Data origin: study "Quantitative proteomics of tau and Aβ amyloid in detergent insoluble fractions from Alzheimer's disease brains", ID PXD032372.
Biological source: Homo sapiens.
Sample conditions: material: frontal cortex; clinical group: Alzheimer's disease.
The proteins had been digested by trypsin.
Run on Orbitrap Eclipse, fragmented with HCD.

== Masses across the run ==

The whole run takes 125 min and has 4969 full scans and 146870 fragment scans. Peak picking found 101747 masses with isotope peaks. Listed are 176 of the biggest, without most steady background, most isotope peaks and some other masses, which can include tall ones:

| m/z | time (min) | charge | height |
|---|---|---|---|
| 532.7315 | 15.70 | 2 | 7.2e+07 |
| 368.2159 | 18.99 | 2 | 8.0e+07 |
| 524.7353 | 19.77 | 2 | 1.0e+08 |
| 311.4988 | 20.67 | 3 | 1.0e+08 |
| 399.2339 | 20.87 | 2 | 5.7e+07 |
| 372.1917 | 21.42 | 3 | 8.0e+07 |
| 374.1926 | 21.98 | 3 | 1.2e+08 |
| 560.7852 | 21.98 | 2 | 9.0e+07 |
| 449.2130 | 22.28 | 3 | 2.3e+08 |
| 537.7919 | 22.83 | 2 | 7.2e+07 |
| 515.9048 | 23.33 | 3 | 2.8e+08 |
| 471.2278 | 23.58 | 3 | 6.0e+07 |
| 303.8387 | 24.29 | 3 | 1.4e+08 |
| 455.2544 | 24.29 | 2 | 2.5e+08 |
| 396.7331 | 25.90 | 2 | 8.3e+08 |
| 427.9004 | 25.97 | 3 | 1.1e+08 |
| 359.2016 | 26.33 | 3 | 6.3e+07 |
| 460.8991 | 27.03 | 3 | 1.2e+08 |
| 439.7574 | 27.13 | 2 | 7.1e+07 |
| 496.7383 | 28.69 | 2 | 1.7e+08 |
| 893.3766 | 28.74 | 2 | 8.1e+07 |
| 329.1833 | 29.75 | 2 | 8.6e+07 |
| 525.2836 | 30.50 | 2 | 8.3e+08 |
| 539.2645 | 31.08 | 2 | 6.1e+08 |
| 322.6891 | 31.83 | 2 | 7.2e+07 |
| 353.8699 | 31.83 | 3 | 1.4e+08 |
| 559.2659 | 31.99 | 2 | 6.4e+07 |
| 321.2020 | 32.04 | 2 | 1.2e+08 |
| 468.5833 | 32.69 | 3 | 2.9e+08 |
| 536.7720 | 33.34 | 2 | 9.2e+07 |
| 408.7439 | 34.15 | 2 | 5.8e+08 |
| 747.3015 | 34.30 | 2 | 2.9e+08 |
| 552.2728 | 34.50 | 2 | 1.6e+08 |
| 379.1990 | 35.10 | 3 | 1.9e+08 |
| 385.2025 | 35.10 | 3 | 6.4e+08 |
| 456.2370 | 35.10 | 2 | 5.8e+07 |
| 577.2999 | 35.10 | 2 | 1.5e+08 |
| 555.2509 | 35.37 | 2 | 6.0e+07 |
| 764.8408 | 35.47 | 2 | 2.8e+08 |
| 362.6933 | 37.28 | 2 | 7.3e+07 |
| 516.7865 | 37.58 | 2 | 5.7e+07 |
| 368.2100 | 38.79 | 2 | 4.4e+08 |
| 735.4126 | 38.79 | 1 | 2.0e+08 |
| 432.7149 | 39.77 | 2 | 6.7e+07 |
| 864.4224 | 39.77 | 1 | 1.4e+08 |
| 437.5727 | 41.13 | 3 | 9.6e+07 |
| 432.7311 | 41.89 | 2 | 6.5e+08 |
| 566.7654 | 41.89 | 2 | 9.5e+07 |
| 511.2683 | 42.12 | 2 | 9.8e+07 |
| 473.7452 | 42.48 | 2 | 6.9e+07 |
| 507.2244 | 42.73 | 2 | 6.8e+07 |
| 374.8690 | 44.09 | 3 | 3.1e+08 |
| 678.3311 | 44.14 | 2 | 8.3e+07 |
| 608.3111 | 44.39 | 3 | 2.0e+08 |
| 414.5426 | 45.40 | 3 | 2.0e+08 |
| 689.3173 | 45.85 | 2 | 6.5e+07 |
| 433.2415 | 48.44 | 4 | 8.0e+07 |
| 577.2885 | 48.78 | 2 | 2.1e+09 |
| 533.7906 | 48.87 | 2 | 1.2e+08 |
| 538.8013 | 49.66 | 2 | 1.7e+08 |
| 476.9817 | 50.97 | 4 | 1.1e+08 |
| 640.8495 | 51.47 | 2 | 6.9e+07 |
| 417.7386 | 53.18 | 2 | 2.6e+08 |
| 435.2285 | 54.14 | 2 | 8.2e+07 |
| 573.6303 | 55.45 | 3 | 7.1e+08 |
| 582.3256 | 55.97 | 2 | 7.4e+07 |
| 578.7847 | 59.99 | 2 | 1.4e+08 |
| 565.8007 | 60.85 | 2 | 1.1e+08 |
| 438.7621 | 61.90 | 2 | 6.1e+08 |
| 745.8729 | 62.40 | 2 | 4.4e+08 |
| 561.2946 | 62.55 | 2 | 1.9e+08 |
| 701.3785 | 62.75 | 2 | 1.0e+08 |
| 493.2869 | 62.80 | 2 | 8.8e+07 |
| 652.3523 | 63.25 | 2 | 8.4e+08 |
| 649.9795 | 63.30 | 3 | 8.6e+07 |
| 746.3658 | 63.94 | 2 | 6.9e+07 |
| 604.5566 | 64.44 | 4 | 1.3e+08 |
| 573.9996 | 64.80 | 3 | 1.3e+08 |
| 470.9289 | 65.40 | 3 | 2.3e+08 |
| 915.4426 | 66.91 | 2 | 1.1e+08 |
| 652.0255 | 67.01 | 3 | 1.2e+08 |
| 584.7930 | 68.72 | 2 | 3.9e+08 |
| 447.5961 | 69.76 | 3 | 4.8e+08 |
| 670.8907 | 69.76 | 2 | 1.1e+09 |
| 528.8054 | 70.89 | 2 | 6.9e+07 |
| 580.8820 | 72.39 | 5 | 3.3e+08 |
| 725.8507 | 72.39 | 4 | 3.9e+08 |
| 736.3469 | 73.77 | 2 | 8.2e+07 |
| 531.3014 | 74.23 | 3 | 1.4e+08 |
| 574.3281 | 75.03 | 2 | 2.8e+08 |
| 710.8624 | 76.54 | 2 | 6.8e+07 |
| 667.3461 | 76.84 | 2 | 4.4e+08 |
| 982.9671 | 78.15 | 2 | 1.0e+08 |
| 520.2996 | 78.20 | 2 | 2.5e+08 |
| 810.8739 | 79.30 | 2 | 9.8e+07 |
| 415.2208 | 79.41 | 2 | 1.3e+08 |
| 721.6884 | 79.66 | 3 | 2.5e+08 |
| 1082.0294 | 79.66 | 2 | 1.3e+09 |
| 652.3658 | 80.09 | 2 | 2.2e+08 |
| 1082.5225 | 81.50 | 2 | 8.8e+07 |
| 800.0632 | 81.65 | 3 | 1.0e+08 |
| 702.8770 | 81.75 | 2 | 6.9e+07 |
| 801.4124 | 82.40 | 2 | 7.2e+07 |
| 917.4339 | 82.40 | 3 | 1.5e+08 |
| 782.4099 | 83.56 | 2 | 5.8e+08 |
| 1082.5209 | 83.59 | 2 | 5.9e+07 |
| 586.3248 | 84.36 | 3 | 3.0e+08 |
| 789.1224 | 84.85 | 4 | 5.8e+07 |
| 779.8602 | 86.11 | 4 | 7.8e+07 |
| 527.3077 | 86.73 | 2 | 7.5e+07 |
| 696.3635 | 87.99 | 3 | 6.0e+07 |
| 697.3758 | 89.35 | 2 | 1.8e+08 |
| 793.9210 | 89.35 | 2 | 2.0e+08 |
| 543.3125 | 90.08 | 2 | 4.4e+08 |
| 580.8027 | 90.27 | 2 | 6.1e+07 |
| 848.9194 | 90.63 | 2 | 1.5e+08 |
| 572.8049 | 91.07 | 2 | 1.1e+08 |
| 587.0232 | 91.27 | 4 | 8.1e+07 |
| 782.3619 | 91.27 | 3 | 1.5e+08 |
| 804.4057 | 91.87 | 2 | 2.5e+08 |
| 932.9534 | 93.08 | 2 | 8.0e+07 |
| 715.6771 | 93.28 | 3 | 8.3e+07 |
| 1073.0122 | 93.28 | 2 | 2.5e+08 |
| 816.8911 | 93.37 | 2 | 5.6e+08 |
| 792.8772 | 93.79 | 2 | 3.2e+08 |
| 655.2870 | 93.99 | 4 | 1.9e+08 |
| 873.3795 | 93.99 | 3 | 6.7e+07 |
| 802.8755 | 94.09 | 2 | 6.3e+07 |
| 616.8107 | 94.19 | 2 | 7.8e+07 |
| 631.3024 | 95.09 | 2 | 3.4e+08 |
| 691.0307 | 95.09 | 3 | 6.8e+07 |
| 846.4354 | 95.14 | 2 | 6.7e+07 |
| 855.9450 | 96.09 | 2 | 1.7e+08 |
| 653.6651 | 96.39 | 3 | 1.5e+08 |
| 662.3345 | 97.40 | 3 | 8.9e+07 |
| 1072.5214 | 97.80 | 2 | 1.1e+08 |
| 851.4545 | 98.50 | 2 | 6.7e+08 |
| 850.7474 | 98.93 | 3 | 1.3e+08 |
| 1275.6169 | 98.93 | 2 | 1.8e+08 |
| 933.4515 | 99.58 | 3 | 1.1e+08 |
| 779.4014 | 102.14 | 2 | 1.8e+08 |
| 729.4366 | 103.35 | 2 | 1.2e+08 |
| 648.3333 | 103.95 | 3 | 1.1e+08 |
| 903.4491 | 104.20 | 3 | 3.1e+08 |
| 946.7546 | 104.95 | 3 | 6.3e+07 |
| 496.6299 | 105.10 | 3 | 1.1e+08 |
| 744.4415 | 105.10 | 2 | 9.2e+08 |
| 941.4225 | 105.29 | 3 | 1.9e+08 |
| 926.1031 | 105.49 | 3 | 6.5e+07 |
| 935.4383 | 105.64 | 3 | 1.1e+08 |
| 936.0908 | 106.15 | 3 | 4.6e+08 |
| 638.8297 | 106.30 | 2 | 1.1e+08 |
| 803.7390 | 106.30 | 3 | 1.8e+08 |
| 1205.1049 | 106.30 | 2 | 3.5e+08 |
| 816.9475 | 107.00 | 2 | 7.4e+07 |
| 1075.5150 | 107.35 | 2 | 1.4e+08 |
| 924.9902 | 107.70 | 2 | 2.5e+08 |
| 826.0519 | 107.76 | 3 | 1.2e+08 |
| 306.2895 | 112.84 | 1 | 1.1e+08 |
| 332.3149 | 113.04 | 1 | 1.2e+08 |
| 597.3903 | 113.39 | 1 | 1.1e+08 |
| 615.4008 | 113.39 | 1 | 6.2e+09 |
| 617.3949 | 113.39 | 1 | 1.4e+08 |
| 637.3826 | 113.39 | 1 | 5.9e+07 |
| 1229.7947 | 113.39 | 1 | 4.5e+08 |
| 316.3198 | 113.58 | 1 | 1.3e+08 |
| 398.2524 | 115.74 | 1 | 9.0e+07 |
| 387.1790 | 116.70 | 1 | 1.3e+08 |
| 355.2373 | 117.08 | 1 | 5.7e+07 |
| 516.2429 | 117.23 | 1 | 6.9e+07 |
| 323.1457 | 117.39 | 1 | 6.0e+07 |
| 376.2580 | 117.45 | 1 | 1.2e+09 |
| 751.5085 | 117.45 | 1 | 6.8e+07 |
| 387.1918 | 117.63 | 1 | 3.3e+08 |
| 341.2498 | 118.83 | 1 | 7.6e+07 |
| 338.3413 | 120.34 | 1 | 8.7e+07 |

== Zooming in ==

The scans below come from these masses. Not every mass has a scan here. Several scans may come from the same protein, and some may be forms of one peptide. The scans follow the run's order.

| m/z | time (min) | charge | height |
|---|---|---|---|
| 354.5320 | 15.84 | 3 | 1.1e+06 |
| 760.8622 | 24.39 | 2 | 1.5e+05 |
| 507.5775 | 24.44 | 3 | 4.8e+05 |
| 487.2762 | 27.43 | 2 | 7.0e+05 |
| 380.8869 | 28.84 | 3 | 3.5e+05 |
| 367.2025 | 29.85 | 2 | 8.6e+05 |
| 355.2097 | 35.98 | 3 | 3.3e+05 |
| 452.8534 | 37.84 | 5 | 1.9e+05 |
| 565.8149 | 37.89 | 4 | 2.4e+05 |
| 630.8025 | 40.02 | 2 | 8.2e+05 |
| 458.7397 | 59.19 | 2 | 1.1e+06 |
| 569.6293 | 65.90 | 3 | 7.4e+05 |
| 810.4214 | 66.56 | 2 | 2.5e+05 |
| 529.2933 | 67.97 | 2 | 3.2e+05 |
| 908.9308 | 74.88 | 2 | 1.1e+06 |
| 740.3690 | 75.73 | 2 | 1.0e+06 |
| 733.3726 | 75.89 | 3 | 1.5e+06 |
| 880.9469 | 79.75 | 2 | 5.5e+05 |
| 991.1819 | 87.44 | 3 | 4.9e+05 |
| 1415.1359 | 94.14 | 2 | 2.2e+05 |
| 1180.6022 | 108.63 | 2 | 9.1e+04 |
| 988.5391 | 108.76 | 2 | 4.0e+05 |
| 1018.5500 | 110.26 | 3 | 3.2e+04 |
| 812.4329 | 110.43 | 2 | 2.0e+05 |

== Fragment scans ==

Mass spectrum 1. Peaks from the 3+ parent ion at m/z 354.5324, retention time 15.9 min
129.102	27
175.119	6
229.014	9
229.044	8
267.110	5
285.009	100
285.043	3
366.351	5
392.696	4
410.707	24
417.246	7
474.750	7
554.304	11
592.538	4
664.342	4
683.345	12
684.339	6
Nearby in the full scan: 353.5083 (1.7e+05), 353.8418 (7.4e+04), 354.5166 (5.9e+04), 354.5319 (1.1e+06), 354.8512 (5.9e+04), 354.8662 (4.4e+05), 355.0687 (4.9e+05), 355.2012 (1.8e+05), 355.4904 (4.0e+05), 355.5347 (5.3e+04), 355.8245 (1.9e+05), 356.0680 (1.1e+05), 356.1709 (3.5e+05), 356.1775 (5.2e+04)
Putative peptide: LKHEHIER - very strong, 99%
Peak identities:
ion	m/z
y1	175.119
y6++	410.707
y3	417.246
y7++	474.750
y4	554.304
y5	683.345

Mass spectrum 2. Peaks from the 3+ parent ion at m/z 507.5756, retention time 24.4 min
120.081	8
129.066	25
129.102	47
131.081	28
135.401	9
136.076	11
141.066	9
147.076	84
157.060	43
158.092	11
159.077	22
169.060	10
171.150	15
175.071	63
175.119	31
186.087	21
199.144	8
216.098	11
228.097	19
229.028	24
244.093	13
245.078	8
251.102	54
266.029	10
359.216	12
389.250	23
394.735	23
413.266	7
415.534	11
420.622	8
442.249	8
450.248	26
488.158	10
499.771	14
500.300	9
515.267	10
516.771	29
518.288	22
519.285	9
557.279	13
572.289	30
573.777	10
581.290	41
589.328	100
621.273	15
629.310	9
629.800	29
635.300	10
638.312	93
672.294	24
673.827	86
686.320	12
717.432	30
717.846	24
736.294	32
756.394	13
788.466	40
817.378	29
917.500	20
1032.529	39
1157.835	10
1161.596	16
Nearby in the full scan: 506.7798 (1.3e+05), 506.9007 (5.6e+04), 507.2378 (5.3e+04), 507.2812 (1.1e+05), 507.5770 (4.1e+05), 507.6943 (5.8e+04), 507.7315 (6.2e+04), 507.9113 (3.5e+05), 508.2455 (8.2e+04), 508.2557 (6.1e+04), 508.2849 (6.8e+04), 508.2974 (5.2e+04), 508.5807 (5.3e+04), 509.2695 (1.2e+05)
Putative peptide: SSANEDEAKAETIR - very strong, 99%
Peak identities:
ion	m/z
internal SA-CO	131.081
internal SA-H2O	141.066
a2	147.076
b2-H2O	157.060
y1-NH3	158.092
internal SA	159.077
b2	175.071
y1	175.119
internal AN	186.087
internal NE-CO	216.098
b3-H2O	228.097
internal NE	244.093
internal ED	245.078
y6++	359.216
y3	389.250
y7++	394.735
y8-H2O++	450.248
internal NEDE	488.158
y9++	516.771
y4	518.288
y10-H2O++	572.289
y10++	581.290
y5	589.328
y11-H2O++	629.310
y11-NH3++	629.800
y11++	638.312
y12++	673.827
y6	717.432
y7	788.466
y8	917.500
y9	1032.529

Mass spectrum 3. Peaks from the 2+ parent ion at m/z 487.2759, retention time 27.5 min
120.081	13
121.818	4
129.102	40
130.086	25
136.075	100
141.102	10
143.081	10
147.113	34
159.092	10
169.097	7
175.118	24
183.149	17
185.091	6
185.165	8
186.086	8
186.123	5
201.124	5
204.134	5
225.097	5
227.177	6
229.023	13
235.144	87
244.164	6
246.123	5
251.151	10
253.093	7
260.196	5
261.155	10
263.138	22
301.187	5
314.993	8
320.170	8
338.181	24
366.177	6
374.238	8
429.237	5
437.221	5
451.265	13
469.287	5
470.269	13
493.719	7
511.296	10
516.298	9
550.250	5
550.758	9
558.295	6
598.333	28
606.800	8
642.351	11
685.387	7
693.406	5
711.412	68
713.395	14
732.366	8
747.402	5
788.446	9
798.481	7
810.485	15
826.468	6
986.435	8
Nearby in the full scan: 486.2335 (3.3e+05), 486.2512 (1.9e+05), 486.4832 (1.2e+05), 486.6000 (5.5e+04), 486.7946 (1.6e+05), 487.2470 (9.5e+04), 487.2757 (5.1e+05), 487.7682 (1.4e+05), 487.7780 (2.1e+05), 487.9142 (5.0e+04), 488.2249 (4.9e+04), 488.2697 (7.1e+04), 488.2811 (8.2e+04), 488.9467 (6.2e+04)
Putative peptide: YVISHLNK - very strong, 99%
Peak identities:
ion	m/z
y1-H2O	129.102
y1-NH3	130.086
immonium Y	136.075
y1	147.113
internal IS	201.124
internal SH	225.097
a2	235.144
internal HL	251.151
y2	261.155
b2	263.138
internal ISH-H2O	320.170
internal ISH	338.181
y3	374.238
internal ISHL	451.265
y4	511.296
y5	598.333
y6-H2O	693.406
y6	711.412
b6	713.395
y7	810.485

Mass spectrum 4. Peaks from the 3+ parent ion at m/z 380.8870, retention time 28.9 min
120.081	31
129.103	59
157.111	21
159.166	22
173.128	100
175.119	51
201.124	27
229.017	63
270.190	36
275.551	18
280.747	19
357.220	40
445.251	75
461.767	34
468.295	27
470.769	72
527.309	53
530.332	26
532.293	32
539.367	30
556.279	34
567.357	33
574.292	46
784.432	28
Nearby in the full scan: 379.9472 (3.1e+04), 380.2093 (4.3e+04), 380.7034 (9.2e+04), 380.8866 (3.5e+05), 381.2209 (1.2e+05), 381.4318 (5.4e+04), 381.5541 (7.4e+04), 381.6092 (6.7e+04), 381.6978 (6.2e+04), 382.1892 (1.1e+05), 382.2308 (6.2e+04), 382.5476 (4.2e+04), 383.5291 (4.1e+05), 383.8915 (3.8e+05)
Putative peptide: SLRPIEGNVR - very strong, 99%
Peak identities:
ion	m/z
a2	173.128
y1	175.119
b2	201.124
internal LR	270.190
b3	357.220
y4	445.251
y8-H2O++	461.767
y8++	470.769
y9++	527.309
a5	539.367
y5-H2O	556.279
b5	567.357
y5	574.292
y7	784.432

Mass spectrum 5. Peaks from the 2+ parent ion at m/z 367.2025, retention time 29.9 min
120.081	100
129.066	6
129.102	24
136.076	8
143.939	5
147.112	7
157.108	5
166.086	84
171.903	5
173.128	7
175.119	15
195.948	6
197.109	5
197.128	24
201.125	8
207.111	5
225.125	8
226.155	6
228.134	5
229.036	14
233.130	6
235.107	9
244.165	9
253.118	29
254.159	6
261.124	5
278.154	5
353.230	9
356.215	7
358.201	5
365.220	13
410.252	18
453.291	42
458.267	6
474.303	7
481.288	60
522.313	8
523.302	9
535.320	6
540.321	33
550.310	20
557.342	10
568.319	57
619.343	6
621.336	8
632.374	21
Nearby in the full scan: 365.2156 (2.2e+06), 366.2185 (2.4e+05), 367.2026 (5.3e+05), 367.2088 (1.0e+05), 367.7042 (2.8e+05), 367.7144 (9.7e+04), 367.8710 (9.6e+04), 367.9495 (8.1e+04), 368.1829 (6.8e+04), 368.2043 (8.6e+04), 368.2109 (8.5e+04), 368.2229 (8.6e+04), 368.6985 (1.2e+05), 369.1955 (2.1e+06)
Putative peptide: RPVGASF - strong, 95%
Peak identities:
ion	m/z
immonium F	120.081
internal GA	129.066
y1	166.086
internal PV	197.128
internal VGA	228.134
y2-H2O	235.107
y2	253.118
b2	254.159
b3	353.230
precursor-H2O++	358.201
b4	410.252
a5	453.291
b5	481.288
a6	540.321
b6-H2O	550.310
b6	568.319

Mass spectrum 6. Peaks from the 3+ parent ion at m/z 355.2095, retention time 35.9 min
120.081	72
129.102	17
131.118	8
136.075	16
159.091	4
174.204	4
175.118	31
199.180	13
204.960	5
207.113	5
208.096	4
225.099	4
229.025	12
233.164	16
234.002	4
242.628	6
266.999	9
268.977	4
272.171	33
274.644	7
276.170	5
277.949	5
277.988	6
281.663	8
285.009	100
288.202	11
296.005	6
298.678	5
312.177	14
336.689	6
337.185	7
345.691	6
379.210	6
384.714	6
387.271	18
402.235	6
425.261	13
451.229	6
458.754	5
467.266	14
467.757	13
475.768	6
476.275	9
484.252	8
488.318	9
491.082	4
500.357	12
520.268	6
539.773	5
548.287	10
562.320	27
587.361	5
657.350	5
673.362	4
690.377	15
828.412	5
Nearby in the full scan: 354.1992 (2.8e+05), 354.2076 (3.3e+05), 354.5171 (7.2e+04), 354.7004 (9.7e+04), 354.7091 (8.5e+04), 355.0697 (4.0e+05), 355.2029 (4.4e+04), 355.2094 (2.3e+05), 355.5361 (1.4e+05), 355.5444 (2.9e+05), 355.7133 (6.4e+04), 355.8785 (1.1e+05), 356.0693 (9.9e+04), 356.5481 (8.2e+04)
Putative peptide: LFLQHIHR - very strong, 99%
Peak identities:
ion	m/z
immonium F	120.081
y1	175.118
a2	233.164
y4++	281.663
y2	312.177
y5++	345.691
internal LQH	379.210
y6++	402.235
y3	425.261
y7++	475.768
y4	562.320
y5	690.377

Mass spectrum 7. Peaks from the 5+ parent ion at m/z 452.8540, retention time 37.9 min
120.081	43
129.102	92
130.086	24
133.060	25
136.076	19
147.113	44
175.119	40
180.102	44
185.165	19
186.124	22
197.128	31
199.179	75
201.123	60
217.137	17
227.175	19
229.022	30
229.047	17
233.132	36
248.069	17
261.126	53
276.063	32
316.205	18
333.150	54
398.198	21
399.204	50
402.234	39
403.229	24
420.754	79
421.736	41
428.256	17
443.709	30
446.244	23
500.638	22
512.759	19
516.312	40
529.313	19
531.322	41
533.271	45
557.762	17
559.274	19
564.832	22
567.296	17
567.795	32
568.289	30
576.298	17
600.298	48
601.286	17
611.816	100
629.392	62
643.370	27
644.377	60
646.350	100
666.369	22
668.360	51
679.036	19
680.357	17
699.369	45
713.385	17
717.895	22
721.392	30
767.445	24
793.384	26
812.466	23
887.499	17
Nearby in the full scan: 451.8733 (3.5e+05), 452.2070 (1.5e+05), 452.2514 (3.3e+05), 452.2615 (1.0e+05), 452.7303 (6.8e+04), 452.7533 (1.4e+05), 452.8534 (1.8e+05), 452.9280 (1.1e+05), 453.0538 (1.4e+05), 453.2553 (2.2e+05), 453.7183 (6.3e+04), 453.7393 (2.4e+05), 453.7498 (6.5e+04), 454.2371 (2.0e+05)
Putative peptide: IIAGDKEVVIAQNDKHTGPVR - very strong, 99%
Peak identities:
ion	m/z
y1	175.119
y3++	186.124
a2	199.179
b2	227.175
y4	428.256
y8-H2O++	446.244
y5	529.313
y10-H2O++	567.296
y10++	576.298
y11++	611.816
y6	666.369
y12++	668.360
y13++	717.895

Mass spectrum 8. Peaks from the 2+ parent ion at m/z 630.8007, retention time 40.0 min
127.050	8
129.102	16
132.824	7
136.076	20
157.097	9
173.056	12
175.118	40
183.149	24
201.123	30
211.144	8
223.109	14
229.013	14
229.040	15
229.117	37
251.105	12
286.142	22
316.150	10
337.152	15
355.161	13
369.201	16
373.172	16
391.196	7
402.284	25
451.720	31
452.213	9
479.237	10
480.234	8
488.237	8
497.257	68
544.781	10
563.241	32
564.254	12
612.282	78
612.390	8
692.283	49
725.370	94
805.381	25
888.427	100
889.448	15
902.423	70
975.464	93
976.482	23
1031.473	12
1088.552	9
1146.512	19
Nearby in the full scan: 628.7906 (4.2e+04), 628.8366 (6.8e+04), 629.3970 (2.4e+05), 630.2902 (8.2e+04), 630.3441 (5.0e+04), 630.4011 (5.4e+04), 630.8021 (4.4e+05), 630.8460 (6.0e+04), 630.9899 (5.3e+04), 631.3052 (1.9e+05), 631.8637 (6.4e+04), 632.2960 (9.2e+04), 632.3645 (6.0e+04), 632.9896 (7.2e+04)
Putative peptide: GDLSYLDQGHR - very strong, 99%
Peak identities:
ion	m/z
immonium Y	136.076
b2	173.056
y1	175.118
internal LS	201.123
internal SY-CO	223.109
internal DL	229.117
internal SY	251.105
b3	286.142
internal DLS	316.150
b4-H2O	355.161
y3	369.201
b4	373.172
y8-H2O++	479.237
y4-NH3	480.234
y8++	488.237
y4	497.257
y9++	544.781
y5	612.282
y6	725.370
y7	888.427
y8	975.464
y9	1088.552

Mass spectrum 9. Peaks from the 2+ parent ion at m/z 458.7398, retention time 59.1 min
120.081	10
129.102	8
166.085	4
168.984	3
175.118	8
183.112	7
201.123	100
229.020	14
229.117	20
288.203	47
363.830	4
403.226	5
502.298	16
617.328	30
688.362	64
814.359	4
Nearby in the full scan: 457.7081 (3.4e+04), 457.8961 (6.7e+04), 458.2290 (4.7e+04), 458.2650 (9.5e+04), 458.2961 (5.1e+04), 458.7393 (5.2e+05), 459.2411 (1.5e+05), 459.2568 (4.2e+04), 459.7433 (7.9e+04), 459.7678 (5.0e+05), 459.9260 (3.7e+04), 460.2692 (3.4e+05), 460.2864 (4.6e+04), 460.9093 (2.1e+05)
Putative peptide: DLADVDLR - very strong, 99%
Peak identities:
ion	m/z
y1	175.118
a2	201.123
b2	229.117
y2	288.203
y3	403.226
y4	502.298
y5	617.328
y6	688.362

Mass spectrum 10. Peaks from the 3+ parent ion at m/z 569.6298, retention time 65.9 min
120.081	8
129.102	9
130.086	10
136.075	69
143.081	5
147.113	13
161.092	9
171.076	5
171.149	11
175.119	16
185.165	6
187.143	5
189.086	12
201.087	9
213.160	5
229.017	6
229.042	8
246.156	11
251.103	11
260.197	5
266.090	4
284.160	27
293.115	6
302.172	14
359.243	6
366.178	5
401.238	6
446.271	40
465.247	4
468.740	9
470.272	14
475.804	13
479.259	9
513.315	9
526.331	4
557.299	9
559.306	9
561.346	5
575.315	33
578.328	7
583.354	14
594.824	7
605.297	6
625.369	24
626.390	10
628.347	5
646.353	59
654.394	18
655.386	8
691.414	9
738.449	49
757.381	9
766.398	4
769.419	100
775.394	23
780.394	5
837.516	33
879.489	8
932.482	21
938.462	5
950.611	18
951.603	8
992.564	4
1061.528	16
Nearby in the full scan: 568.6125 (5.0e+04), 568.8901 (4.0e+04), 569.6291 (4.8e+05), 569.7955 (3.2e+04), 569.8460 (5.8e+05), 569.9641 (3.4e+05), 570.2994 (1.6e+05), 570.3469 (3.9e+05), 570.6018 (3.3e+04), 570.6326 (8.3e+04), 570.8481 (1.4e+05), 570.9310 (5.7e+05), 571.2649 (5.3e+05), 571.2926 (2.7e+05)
Putative peptide: ARLELADYEAESLAR - very strong, 99%
Peak identities:
ion	m/z
immonium Y	136.075
y1	175.119
internal EA	201.087
y2	246.156
internal YE	293.115
y3	359.243
y4	446.271
b4	470.272
y5-H2O	557.299
y5	575.315
b5	583.354
y6-H2O	628.347
y6	646.353
b6	654.394
y7-H2O	757.381
b7	769.419
y7	775.394
b8	932.482
y8	938.462
b9	1061.528
Further peaks fit a co-eluting peptide: STLVLHDLLK/2 at m/z 569.84, with y1 147.113, b2 189.086, y2 260.197, b3 302.172, b4 401.238, y5 625.369, y6 738.449, y7 837.516, b8 879.489

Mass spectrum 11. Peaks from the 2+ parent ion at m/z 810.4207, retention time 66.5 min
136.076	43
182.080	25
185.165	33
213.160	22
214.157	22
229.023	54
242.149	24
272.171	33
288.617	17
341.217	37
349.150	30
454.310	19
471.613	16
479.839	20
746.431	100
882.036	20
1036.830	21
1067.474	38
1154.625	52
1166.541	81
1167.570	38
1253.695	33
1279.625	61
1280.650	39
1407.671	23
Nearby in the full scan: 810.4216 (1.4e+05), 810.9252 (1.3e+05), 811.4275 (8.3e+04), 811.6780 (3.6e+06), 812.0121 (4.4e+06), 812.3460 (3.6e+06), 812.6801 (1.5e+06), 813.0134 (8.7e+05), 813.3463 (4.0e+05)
Putative peptide: VLQIVTNRDDVQGY - very strong, 99%
Peak identities:
ion	m/z
immonium Y	136.076
y1	182.080
a2	185.165
b2	213.160
internal LQ-CO	214.157
internal LQ	242.149
b3	341.217
y3-H2O	349.150
y9	1067.474
b10	1154.625
y10	1166.541
b11	1253.695
y11	1279.625
y12	1407.671

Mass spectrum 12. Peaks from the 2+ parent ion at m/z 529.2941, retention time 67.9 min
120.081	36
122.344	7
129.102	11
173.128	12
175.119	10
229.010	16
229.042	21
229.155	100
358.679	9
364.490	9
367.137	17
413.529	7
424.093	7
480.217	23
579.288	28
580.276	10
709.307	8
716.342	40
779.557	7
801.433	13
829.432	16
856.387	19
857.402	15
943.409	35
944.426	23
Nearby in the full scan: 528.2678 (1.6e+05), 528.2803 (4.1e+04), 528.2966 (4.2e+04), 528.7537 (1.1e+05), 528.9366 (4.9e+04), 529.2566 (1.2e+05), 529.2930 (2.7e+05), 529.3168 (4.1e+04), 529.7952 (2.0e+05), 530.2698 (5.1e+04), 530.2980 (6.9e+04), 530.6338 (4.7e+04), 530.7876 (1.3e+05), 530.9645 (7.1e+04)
Putative peptide: DNHLVHLPL - very strong, 99%
Peak identities:
ion	m/z
y2	229.155
b6++	358.679
b3	367.137
b4	480.217
b5	579.288
b6	716.342
a7	801.433
b7	829.432

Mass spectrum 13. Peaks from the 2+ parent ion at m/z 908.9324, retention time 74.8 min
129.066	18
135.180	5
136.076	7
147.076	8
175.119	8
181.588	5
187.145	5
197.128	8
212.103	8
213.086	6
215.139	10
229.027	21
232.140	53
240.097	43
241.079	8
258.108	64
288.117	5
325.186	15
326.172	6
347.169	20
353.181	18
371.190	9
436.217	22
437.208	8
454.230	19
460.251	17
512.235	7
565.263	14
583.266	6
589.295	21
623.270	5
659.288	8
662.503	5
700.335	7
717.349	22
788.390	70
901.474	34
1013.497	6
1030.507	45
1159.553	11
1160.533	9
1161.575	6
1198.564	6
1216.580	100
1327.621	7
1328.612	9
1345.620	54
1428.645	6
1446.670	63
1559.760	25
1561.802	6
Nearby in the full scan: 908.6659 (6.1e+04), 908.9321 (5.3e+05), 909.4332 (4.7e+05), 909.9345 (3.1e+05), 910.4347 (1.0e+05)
Putative peptide: EQLTEGEEIAQEIDGR - very strong, 99%
Peak identities:
ion	m/z
y1	175.119
internal LT-CO	187.145
internal LT-H2O	197.128
internal LT	215.139
y2	232.140
b2-H2O	240.097
b2-NH3	241.079
b2	258.108
internal TEG	288.117
y3	347.169
b3-H2O	353.181
b3	371.190
b4-H2O	454.230
y4	460.251
b5-H2O	583.266
y5	589.295
y6-NH3	700.335
y6	717.349
y7	788.390
y8	901.474
y9-NH3	1013.497
y9	1030.507
y10	1159.553
y11-H2O	1198.564
y11	1216.580
y12-H2O	1327.621
y12-NH3	1328.612
y12	1345.620
y13-H2O	1428.645
y13	1446.670
y14	1559.760

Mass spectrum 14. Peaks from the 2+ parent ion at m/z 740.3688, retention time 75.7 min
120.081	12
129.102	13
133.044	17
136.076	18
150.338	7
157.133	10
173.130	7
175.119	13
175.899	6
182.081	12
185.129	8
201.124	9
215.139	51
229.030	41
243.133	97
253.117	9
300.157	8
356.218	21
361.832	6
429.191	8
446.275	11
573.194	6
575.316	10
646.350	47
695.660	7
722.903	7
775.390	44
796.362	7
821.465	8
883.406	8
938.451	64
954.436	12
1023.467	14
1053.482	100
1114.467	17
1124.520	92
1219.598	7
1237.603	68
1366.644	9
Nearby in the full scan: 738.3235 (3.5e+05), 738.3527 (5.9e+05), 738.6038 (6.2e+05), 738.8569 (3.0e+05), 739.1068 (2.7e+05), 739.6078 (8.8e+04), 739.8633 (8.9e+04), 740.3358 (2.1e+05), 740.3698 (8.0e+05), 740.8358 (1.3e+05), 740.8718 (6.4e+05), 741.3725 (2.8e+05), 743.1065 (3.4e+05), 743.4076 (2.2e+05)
Against scan 10, this peptide measures about 227.14 Da lighter. The peaks in common include that scan's y1, y4, y5, y6, y7 and y8. Moved by the same mass: scan 10's b4 to 243.133 (b2 here), b5 to 356.218 (b3 here).
Putative peptide: LELADYEAESLAR - very strong, 99%
Peak identities:
ion	m/z
immonium Y	136.076
internal LA-CO	157.133
internal SL-CO	173.130
y1	175.119
internal LA	185.129
internal SL	201.124
a2	215.139
b2	243.133
internal LAD	300.157
b3	356.218
y4	446.275
y5	575.316
y6	646.350
y7	775.390
y8	938.451
y9	1053.482
y10	1124.520
y11-H2O	1219.598
y11	1237.603
y12	1366.644

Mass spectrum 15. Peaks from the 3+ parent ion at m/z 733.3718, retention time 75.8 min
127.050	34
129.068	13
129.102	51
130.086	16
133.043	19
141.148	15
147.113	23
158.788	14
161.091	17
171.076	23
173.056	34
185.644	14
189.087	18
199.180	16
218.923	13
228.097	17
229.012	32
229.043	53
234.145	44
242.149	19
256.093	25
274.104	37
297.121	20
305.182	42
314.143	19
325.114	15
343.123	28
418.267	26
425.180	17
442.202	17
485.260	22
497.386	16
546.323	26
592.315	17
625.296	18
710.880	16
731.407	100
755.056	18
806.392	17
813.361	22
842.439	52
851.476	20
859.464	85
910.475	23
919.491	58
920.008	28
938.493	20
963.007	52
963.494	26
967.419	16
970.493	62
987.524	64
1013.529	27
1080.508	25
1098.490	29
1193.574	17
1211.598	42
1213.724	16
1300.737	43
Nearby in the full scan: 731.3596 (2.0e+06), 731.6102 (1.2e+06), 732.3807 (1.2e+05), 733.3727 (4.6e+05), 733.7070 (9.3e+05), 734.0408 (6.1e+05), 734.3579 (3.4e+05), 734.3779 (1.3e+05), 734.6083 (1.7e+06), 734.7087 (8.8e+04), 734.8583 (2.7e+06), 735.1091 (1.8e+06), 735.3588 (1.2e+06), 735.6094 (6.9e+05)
Putative peptide: GDTSGETLHSLIQQGQQIASK - very strong, 99%
Peak identities:
ion	m/z
y1-H2O	129.102
y1-NH3	130.086
y1	147.113
internal TS-CO	161.091
internal TS-H2O	171.076
b2	173.056
internal TS	189.087
y2	234.145
internal IQ	242.149
b3-H2O	256.093
b3	274.104
y3	305.182
b4-H2O	343.123
y4	418.267
internal QQGQ	442.202
y9-H2O++	485.260
y5	546.323
y13-NH3++	710.880
y7	731.407
y8-NH3	842.439
y8	859.464
y17++	919.491
y18++	963.007
b10-H2O	967.419
y9-NH3	970.493
y9	987.524
y19++	1013.529
b11-H2O	1080.508
b12-H2O	1193.574
b12	1211.598

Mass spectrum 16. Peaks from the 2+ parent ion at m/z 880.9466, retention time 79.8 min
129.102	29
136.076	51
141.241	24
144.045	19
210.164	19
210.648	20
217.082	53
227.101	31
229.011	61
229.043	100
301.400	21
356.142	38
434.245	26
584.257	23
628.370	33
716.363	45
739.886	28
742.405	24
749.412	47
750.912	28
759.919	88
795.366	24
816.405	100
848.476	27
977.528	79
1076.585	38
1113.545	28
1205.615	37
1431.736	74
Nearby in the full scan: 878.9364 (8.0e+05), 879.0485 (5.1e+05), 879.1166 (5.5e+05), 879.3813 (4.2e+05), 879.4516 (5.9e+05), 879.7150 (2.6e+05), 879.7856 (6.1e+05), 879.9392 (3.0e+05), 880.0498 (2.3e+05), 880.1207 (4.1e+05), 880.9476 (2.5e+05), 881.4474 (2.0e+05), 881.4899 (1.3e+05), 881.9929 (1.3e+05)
Putative peptide: SELPEEVEVTTLASTR - very strong, 99%
Peak identities:
ion	m/z
b2	217.082
internal PEE	356.142
internal PEEVE	584.257
y13++	716.363
y7	749.412
y8	848.476
y9	977.528
y10	1076.585
b10	1113.545
y11	1205.615
y13	1431.736

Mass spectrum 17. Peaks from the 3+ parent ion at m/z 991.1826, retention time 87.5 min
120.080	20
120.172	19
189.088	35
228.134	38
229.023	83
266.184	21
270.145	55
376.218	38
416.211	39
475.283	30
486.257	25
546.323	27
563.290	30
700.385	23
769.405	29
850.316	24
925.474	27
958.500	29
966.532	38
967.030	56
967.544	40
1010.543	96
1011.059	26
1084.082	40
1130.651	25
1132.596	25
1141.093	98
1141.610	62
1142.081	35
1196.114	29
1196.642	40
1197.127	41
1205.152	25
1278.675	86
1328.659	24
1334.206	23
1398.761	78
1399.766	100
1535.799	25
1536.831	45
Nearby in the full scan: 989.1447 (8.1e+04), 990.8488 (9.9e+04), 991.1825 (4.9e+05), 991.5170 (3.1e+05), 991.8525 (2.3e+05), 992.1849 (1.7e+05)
Putative peptide: TSVQFQNFSPTVVHPGDLQ[Deamidated]TQLAVQTK - weak, 50%; alternatively TSVQFQNFSPTVVHPGDLQTQ[Deamidated]LAVQTK - weak, 40%; alternatively something else - very weak, 10%
Peak identities (top candidate):
ion	m/z
immonium F	120.080
b2	189.088
internal VQ	228.134
b3-H2O	270.145
y3	376.218
b4	416.211
y4	475.283
y5	546.323
b5	563.290
y13++	700.385
y18-NH3++	958.500
y18++	967.030
y19++	1010.543
y20++	1084.082
y10	1130.651
y21-NH3++	1132.596
y21++	1141.093
y22-H2O++	1196.114
y22-NH3++	1196.642
y22++	1205.152
y23++	1278.675
y24-NH3++	1334.206
y13	1399.766
y14	1536.831

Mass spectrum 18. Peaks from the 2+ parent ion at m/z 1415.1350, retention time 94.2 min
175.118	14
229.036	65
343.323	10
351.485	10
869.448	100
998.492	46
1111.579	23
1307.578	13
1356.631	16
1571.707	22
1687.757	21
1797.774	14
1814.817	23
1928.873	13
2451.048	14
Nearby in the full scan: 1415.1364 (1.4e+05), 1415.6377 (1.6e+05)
Putative peptide: AGSPLC[Carbamidomethyl]NSNLQDSEEDIEPSYSLFR via the M+1 peak - weak, 50%; alternatively AGSPLC[Carbamidomethyl]N[Deamidated]SNLQDSEEDIEPSYSLFR - very weak, 20%; alternatively AGSPLC[Carbamidomethyl]NSN[Deamidated]LQDSEEDIEPSYSLFR - very weak, 10%; alternatively something else - very weak, 20%
Peak identities (top candidate):
ion	m/z
y1	175.118
y7	869.448
y8	998.492
y9	1111.579
y13	1571.707
y15-NH3	1797.774
y15	1814.817

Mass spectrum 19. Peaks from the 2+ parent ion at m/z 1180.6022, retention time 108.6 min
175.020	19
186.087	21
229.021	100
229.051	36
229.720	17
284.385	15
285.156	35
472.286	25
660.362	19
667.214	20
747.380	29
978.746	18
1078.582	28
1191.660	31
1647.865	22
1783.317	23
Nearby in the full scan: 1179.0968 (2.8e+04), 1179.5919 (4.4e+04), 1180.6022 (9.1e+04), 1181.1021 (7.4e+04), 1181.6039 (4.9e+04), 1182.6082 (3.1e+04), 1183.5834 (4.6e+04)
Putative peptide: NAVLDEANNDILAFLSGMPVTR - strong, 90%
Peak identities:
ion	m/z
b2	186.087
b3	285.156
y4	472.286
y6	660.362
y7	747.380
y10	1078.582
y11	1191.660
y15	1647.865

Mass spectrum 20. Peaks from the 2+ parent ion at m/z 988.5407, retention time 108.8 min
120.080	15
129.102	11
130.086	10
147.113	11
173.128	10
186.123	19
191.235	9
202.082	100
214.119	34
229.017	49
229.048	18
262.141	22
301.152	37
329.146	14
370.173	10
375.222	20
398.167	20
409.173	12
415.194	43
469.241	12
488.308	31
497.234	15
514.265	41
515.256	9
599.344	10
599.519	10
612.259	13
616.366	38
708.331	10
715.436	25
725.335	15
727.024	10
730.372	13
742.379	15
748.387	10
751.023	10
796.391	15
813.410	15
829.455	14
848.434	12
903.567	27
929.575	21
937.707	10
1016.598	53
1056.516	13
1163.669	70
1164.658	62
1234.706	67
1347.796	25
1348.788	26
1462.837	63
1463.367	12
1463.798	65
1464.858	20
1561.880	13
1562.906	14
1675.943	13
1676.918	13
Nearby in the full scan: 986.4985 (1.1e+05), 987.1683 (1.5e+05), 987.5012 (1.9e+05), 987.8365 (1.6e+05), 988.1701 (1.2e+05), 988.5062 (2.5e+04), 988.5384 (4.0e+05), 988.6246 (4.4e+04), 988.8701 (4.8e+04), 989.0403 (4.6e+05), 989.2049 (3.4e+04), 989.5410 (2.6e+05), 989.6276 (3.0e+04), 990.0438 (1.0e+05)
Putative peptide: SNVNVDLAFSTLVQLIDK - very strong, 99%
Peak identities:
ion	m/z
immonium F	120.080
y1-H2O	129.102
y1-NH3	130.086
y1	147.113
internal NV-CO	186.123
b2	202.082
internal NV	214.119
y2	262.141
b3	301.152
internal NVD	329.146
y3	375.222
b4-NH3	398.167
b4	415.194
y4	488.308
b5-NH3	497.234
b5	514.265
y5-NH3	599.344
b6-NH3	612.259
y5	616.366
y6	715.436
b7-NH3	725.335
b7	742.379
b8-NH3	796.391
b8	813.410
y15-H2O++	829.455
y8	929.575
y9	1016.598
y10	1163.669
y11	1234.706
y12	1347.796
y12 isotope	1348.788
y13	1462.837
y14	1561.880
y15	1675.943

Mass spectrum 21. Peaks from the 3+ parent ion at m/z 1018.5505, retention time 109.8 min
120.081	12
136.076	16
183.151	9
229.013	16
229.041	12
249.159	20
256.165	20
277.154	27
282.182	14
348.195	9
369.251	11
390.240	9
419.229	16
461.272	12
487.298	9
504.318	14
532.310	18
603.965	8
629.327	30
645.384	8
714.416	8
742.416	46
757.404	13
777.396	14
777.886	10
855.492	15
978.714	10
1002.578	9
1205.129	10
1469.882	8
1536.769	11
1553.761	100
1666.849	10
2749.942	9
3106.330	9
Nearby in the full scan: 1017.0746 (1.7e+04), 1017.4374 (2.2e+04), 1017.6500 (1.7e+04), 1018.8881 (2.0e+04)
Putative peptide: LYLAALPLAFEALIPNLDEIDHLSC[Carbamidomethyl]IK via the M+1 peak - strong, 90%
Peak identities:
ion	m/z
immonium F	120.081
immonium Y	136.076
a2	249.159
internal LAA	256.165
b2	277.154
internal ALP	282.182
internal LAAL	369.251
b3	390.240
internal YLAA	419.229
b4	461.272
a5	504.318
b5	532.310
internal PLAFEA	629.327
y6	757.404
y13++	777.396
y13	1553.761
y14	1666.849

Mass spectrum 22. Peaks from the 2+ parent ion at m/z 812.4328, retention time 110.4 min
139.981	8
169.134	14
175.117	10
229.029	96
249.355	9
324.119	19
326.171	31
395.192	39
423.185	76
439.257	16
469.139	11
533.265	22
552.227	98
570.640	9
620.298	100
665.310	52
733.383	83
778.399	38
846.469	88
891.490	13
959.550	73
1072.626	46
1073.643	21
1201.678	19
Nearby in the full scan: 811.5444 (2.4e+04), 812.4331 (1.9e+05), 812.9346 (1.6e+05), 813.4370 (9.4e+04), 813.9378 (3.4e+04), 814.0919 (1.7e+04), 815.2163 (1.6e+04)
Putative peptide: [Gln->pyro-Glu]-QDPVELLLLSTQER - very strong, 99%
Peak identities:
ion	m/z
y1	175.117
b3	324.119
internal PVE	326.171
a4	395.192
b4	423.185
internal PVEL	439.257
y4	533.265
b5	552.227
y5	620.298
b6	665.310
y6	733.383
b7	778.399
y7	846.469
b8	891.490
y8	959.550
y9	1072.626
y10	1201.678

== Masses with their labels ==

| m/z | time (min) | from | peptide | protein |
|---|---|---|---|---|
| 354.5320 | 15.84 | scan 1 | LKHEHIER | ARHGAP35 |
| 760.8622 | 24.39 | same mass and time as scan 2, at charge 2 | SSANEDEAKAETIR | SYN2 |
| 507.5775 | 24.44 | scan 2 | SSANEDEAKAETIR | SYN2 |
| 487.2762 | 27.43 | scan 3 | YVISHLNK | ARHGAP35 |
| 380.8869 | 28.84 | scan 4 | SLRPIEGNVR | ARHGAP35 |
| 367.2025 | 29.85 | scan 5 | RPVGASF | SEC31A |
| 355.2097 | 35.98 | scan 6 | LFLQHIHR | ARHGAP35 |
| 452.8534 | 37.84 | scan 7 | IIAGDKEVVIAQNDKHTGPVR | SEC31A |
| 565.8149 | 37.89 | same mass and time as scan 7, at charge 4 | IIAGDKEVVIAQNDKHTGPVR | SEC31A |
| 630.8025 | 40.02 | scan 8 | GDLSYLDQGHR | ARHGAP35 |
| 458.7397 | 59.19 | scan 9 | DLADVDLR | ARHGAP35 |
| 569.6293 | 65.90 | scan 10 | ARLELADYEAESLAR | RGS7 |
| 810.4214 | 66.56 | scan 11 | VLQIVTNRDDVQGY | AP2A1 |
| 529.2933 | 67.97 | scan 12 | DNHLVHLPL | ARHGAP35 |
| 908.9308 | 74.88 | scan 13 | EQLTEGEEIAQEIDGR | ARHGAP35 |
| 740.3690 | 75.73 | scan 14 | LELADYEAESLAR | RGS7 |
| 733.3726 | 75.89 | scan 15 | GDTSGETLHSLIQQGQQIASK | ARHGAP35 |
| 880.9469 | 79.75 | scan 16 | SELPEEVEVTTLASTR | DAGLA |
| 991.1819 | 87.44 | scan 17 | TSVQFQNFSPTVVHPGDLQ[Deamidated]TQLAVQTK (site uncertain) | AP2A1 |
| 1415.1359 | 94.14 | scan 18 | AGSPLC[Carbamidomethyl]NSNLQDSEEDIEPSYSLFR via the M+1 peak (uncertain) | ARHGAP35 |
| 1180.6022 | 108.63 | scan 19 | NAVLDEANNDILAFLSGMPVTR | DAGLA |
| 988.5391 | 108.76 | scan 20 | SNVNVDLAFSTLVQLIDK | ARHGAP35 |
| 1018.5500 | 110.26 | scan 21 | LYLAALPLAFEALIPNLDEIDHLSC[Carbamidomethyl]IK via the M+1 peak | ARHGAP35 |
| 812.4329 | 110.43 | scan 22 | [Gln->pyro-Glu]-QDPVELLLLSTQER | DAGLA |

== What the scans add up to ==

- Scans 1, 3, 4, 6, 8, 9, 12, 13, 15, 18, 20 and 21: 12 peptides of Rho GTPase-activating protein 35 (ARHGAP35, Q9NRY4). These scans cover residues 232-249, 320-335, 339-365, 636-645, 690-698, 707-727, 776-783, 903-918, 973-997, 1054-1064 and 1374-1381 of its 1499 residues.
- Scans 5 and 7: 2 peptides of Protein transport protein Sec31A (SEC31A, O94979). These scans cover residues 106-126 and 392-398 of its 1220 residues.
- Scans 10 and 14: 2 peptides of Regulator of G-protein signaling 7 (RGS7, P49802). These scans cover residues 141-155 of its 495 residues.
- Scans 11 and 17: 2 peptides of AP-2 complex subunit alpha-1 (AP2A1, O95782). These scans cover residues 465-478 and 784-810 of its 977 residues.
- Scans 16, 19 and 22: 3 peptides of Diacylglycerol lipase-alpha (DAGLA, Q9Y4D2). These scans cover residues 252-273, 566-581 and 752-765 of its 1042 residues.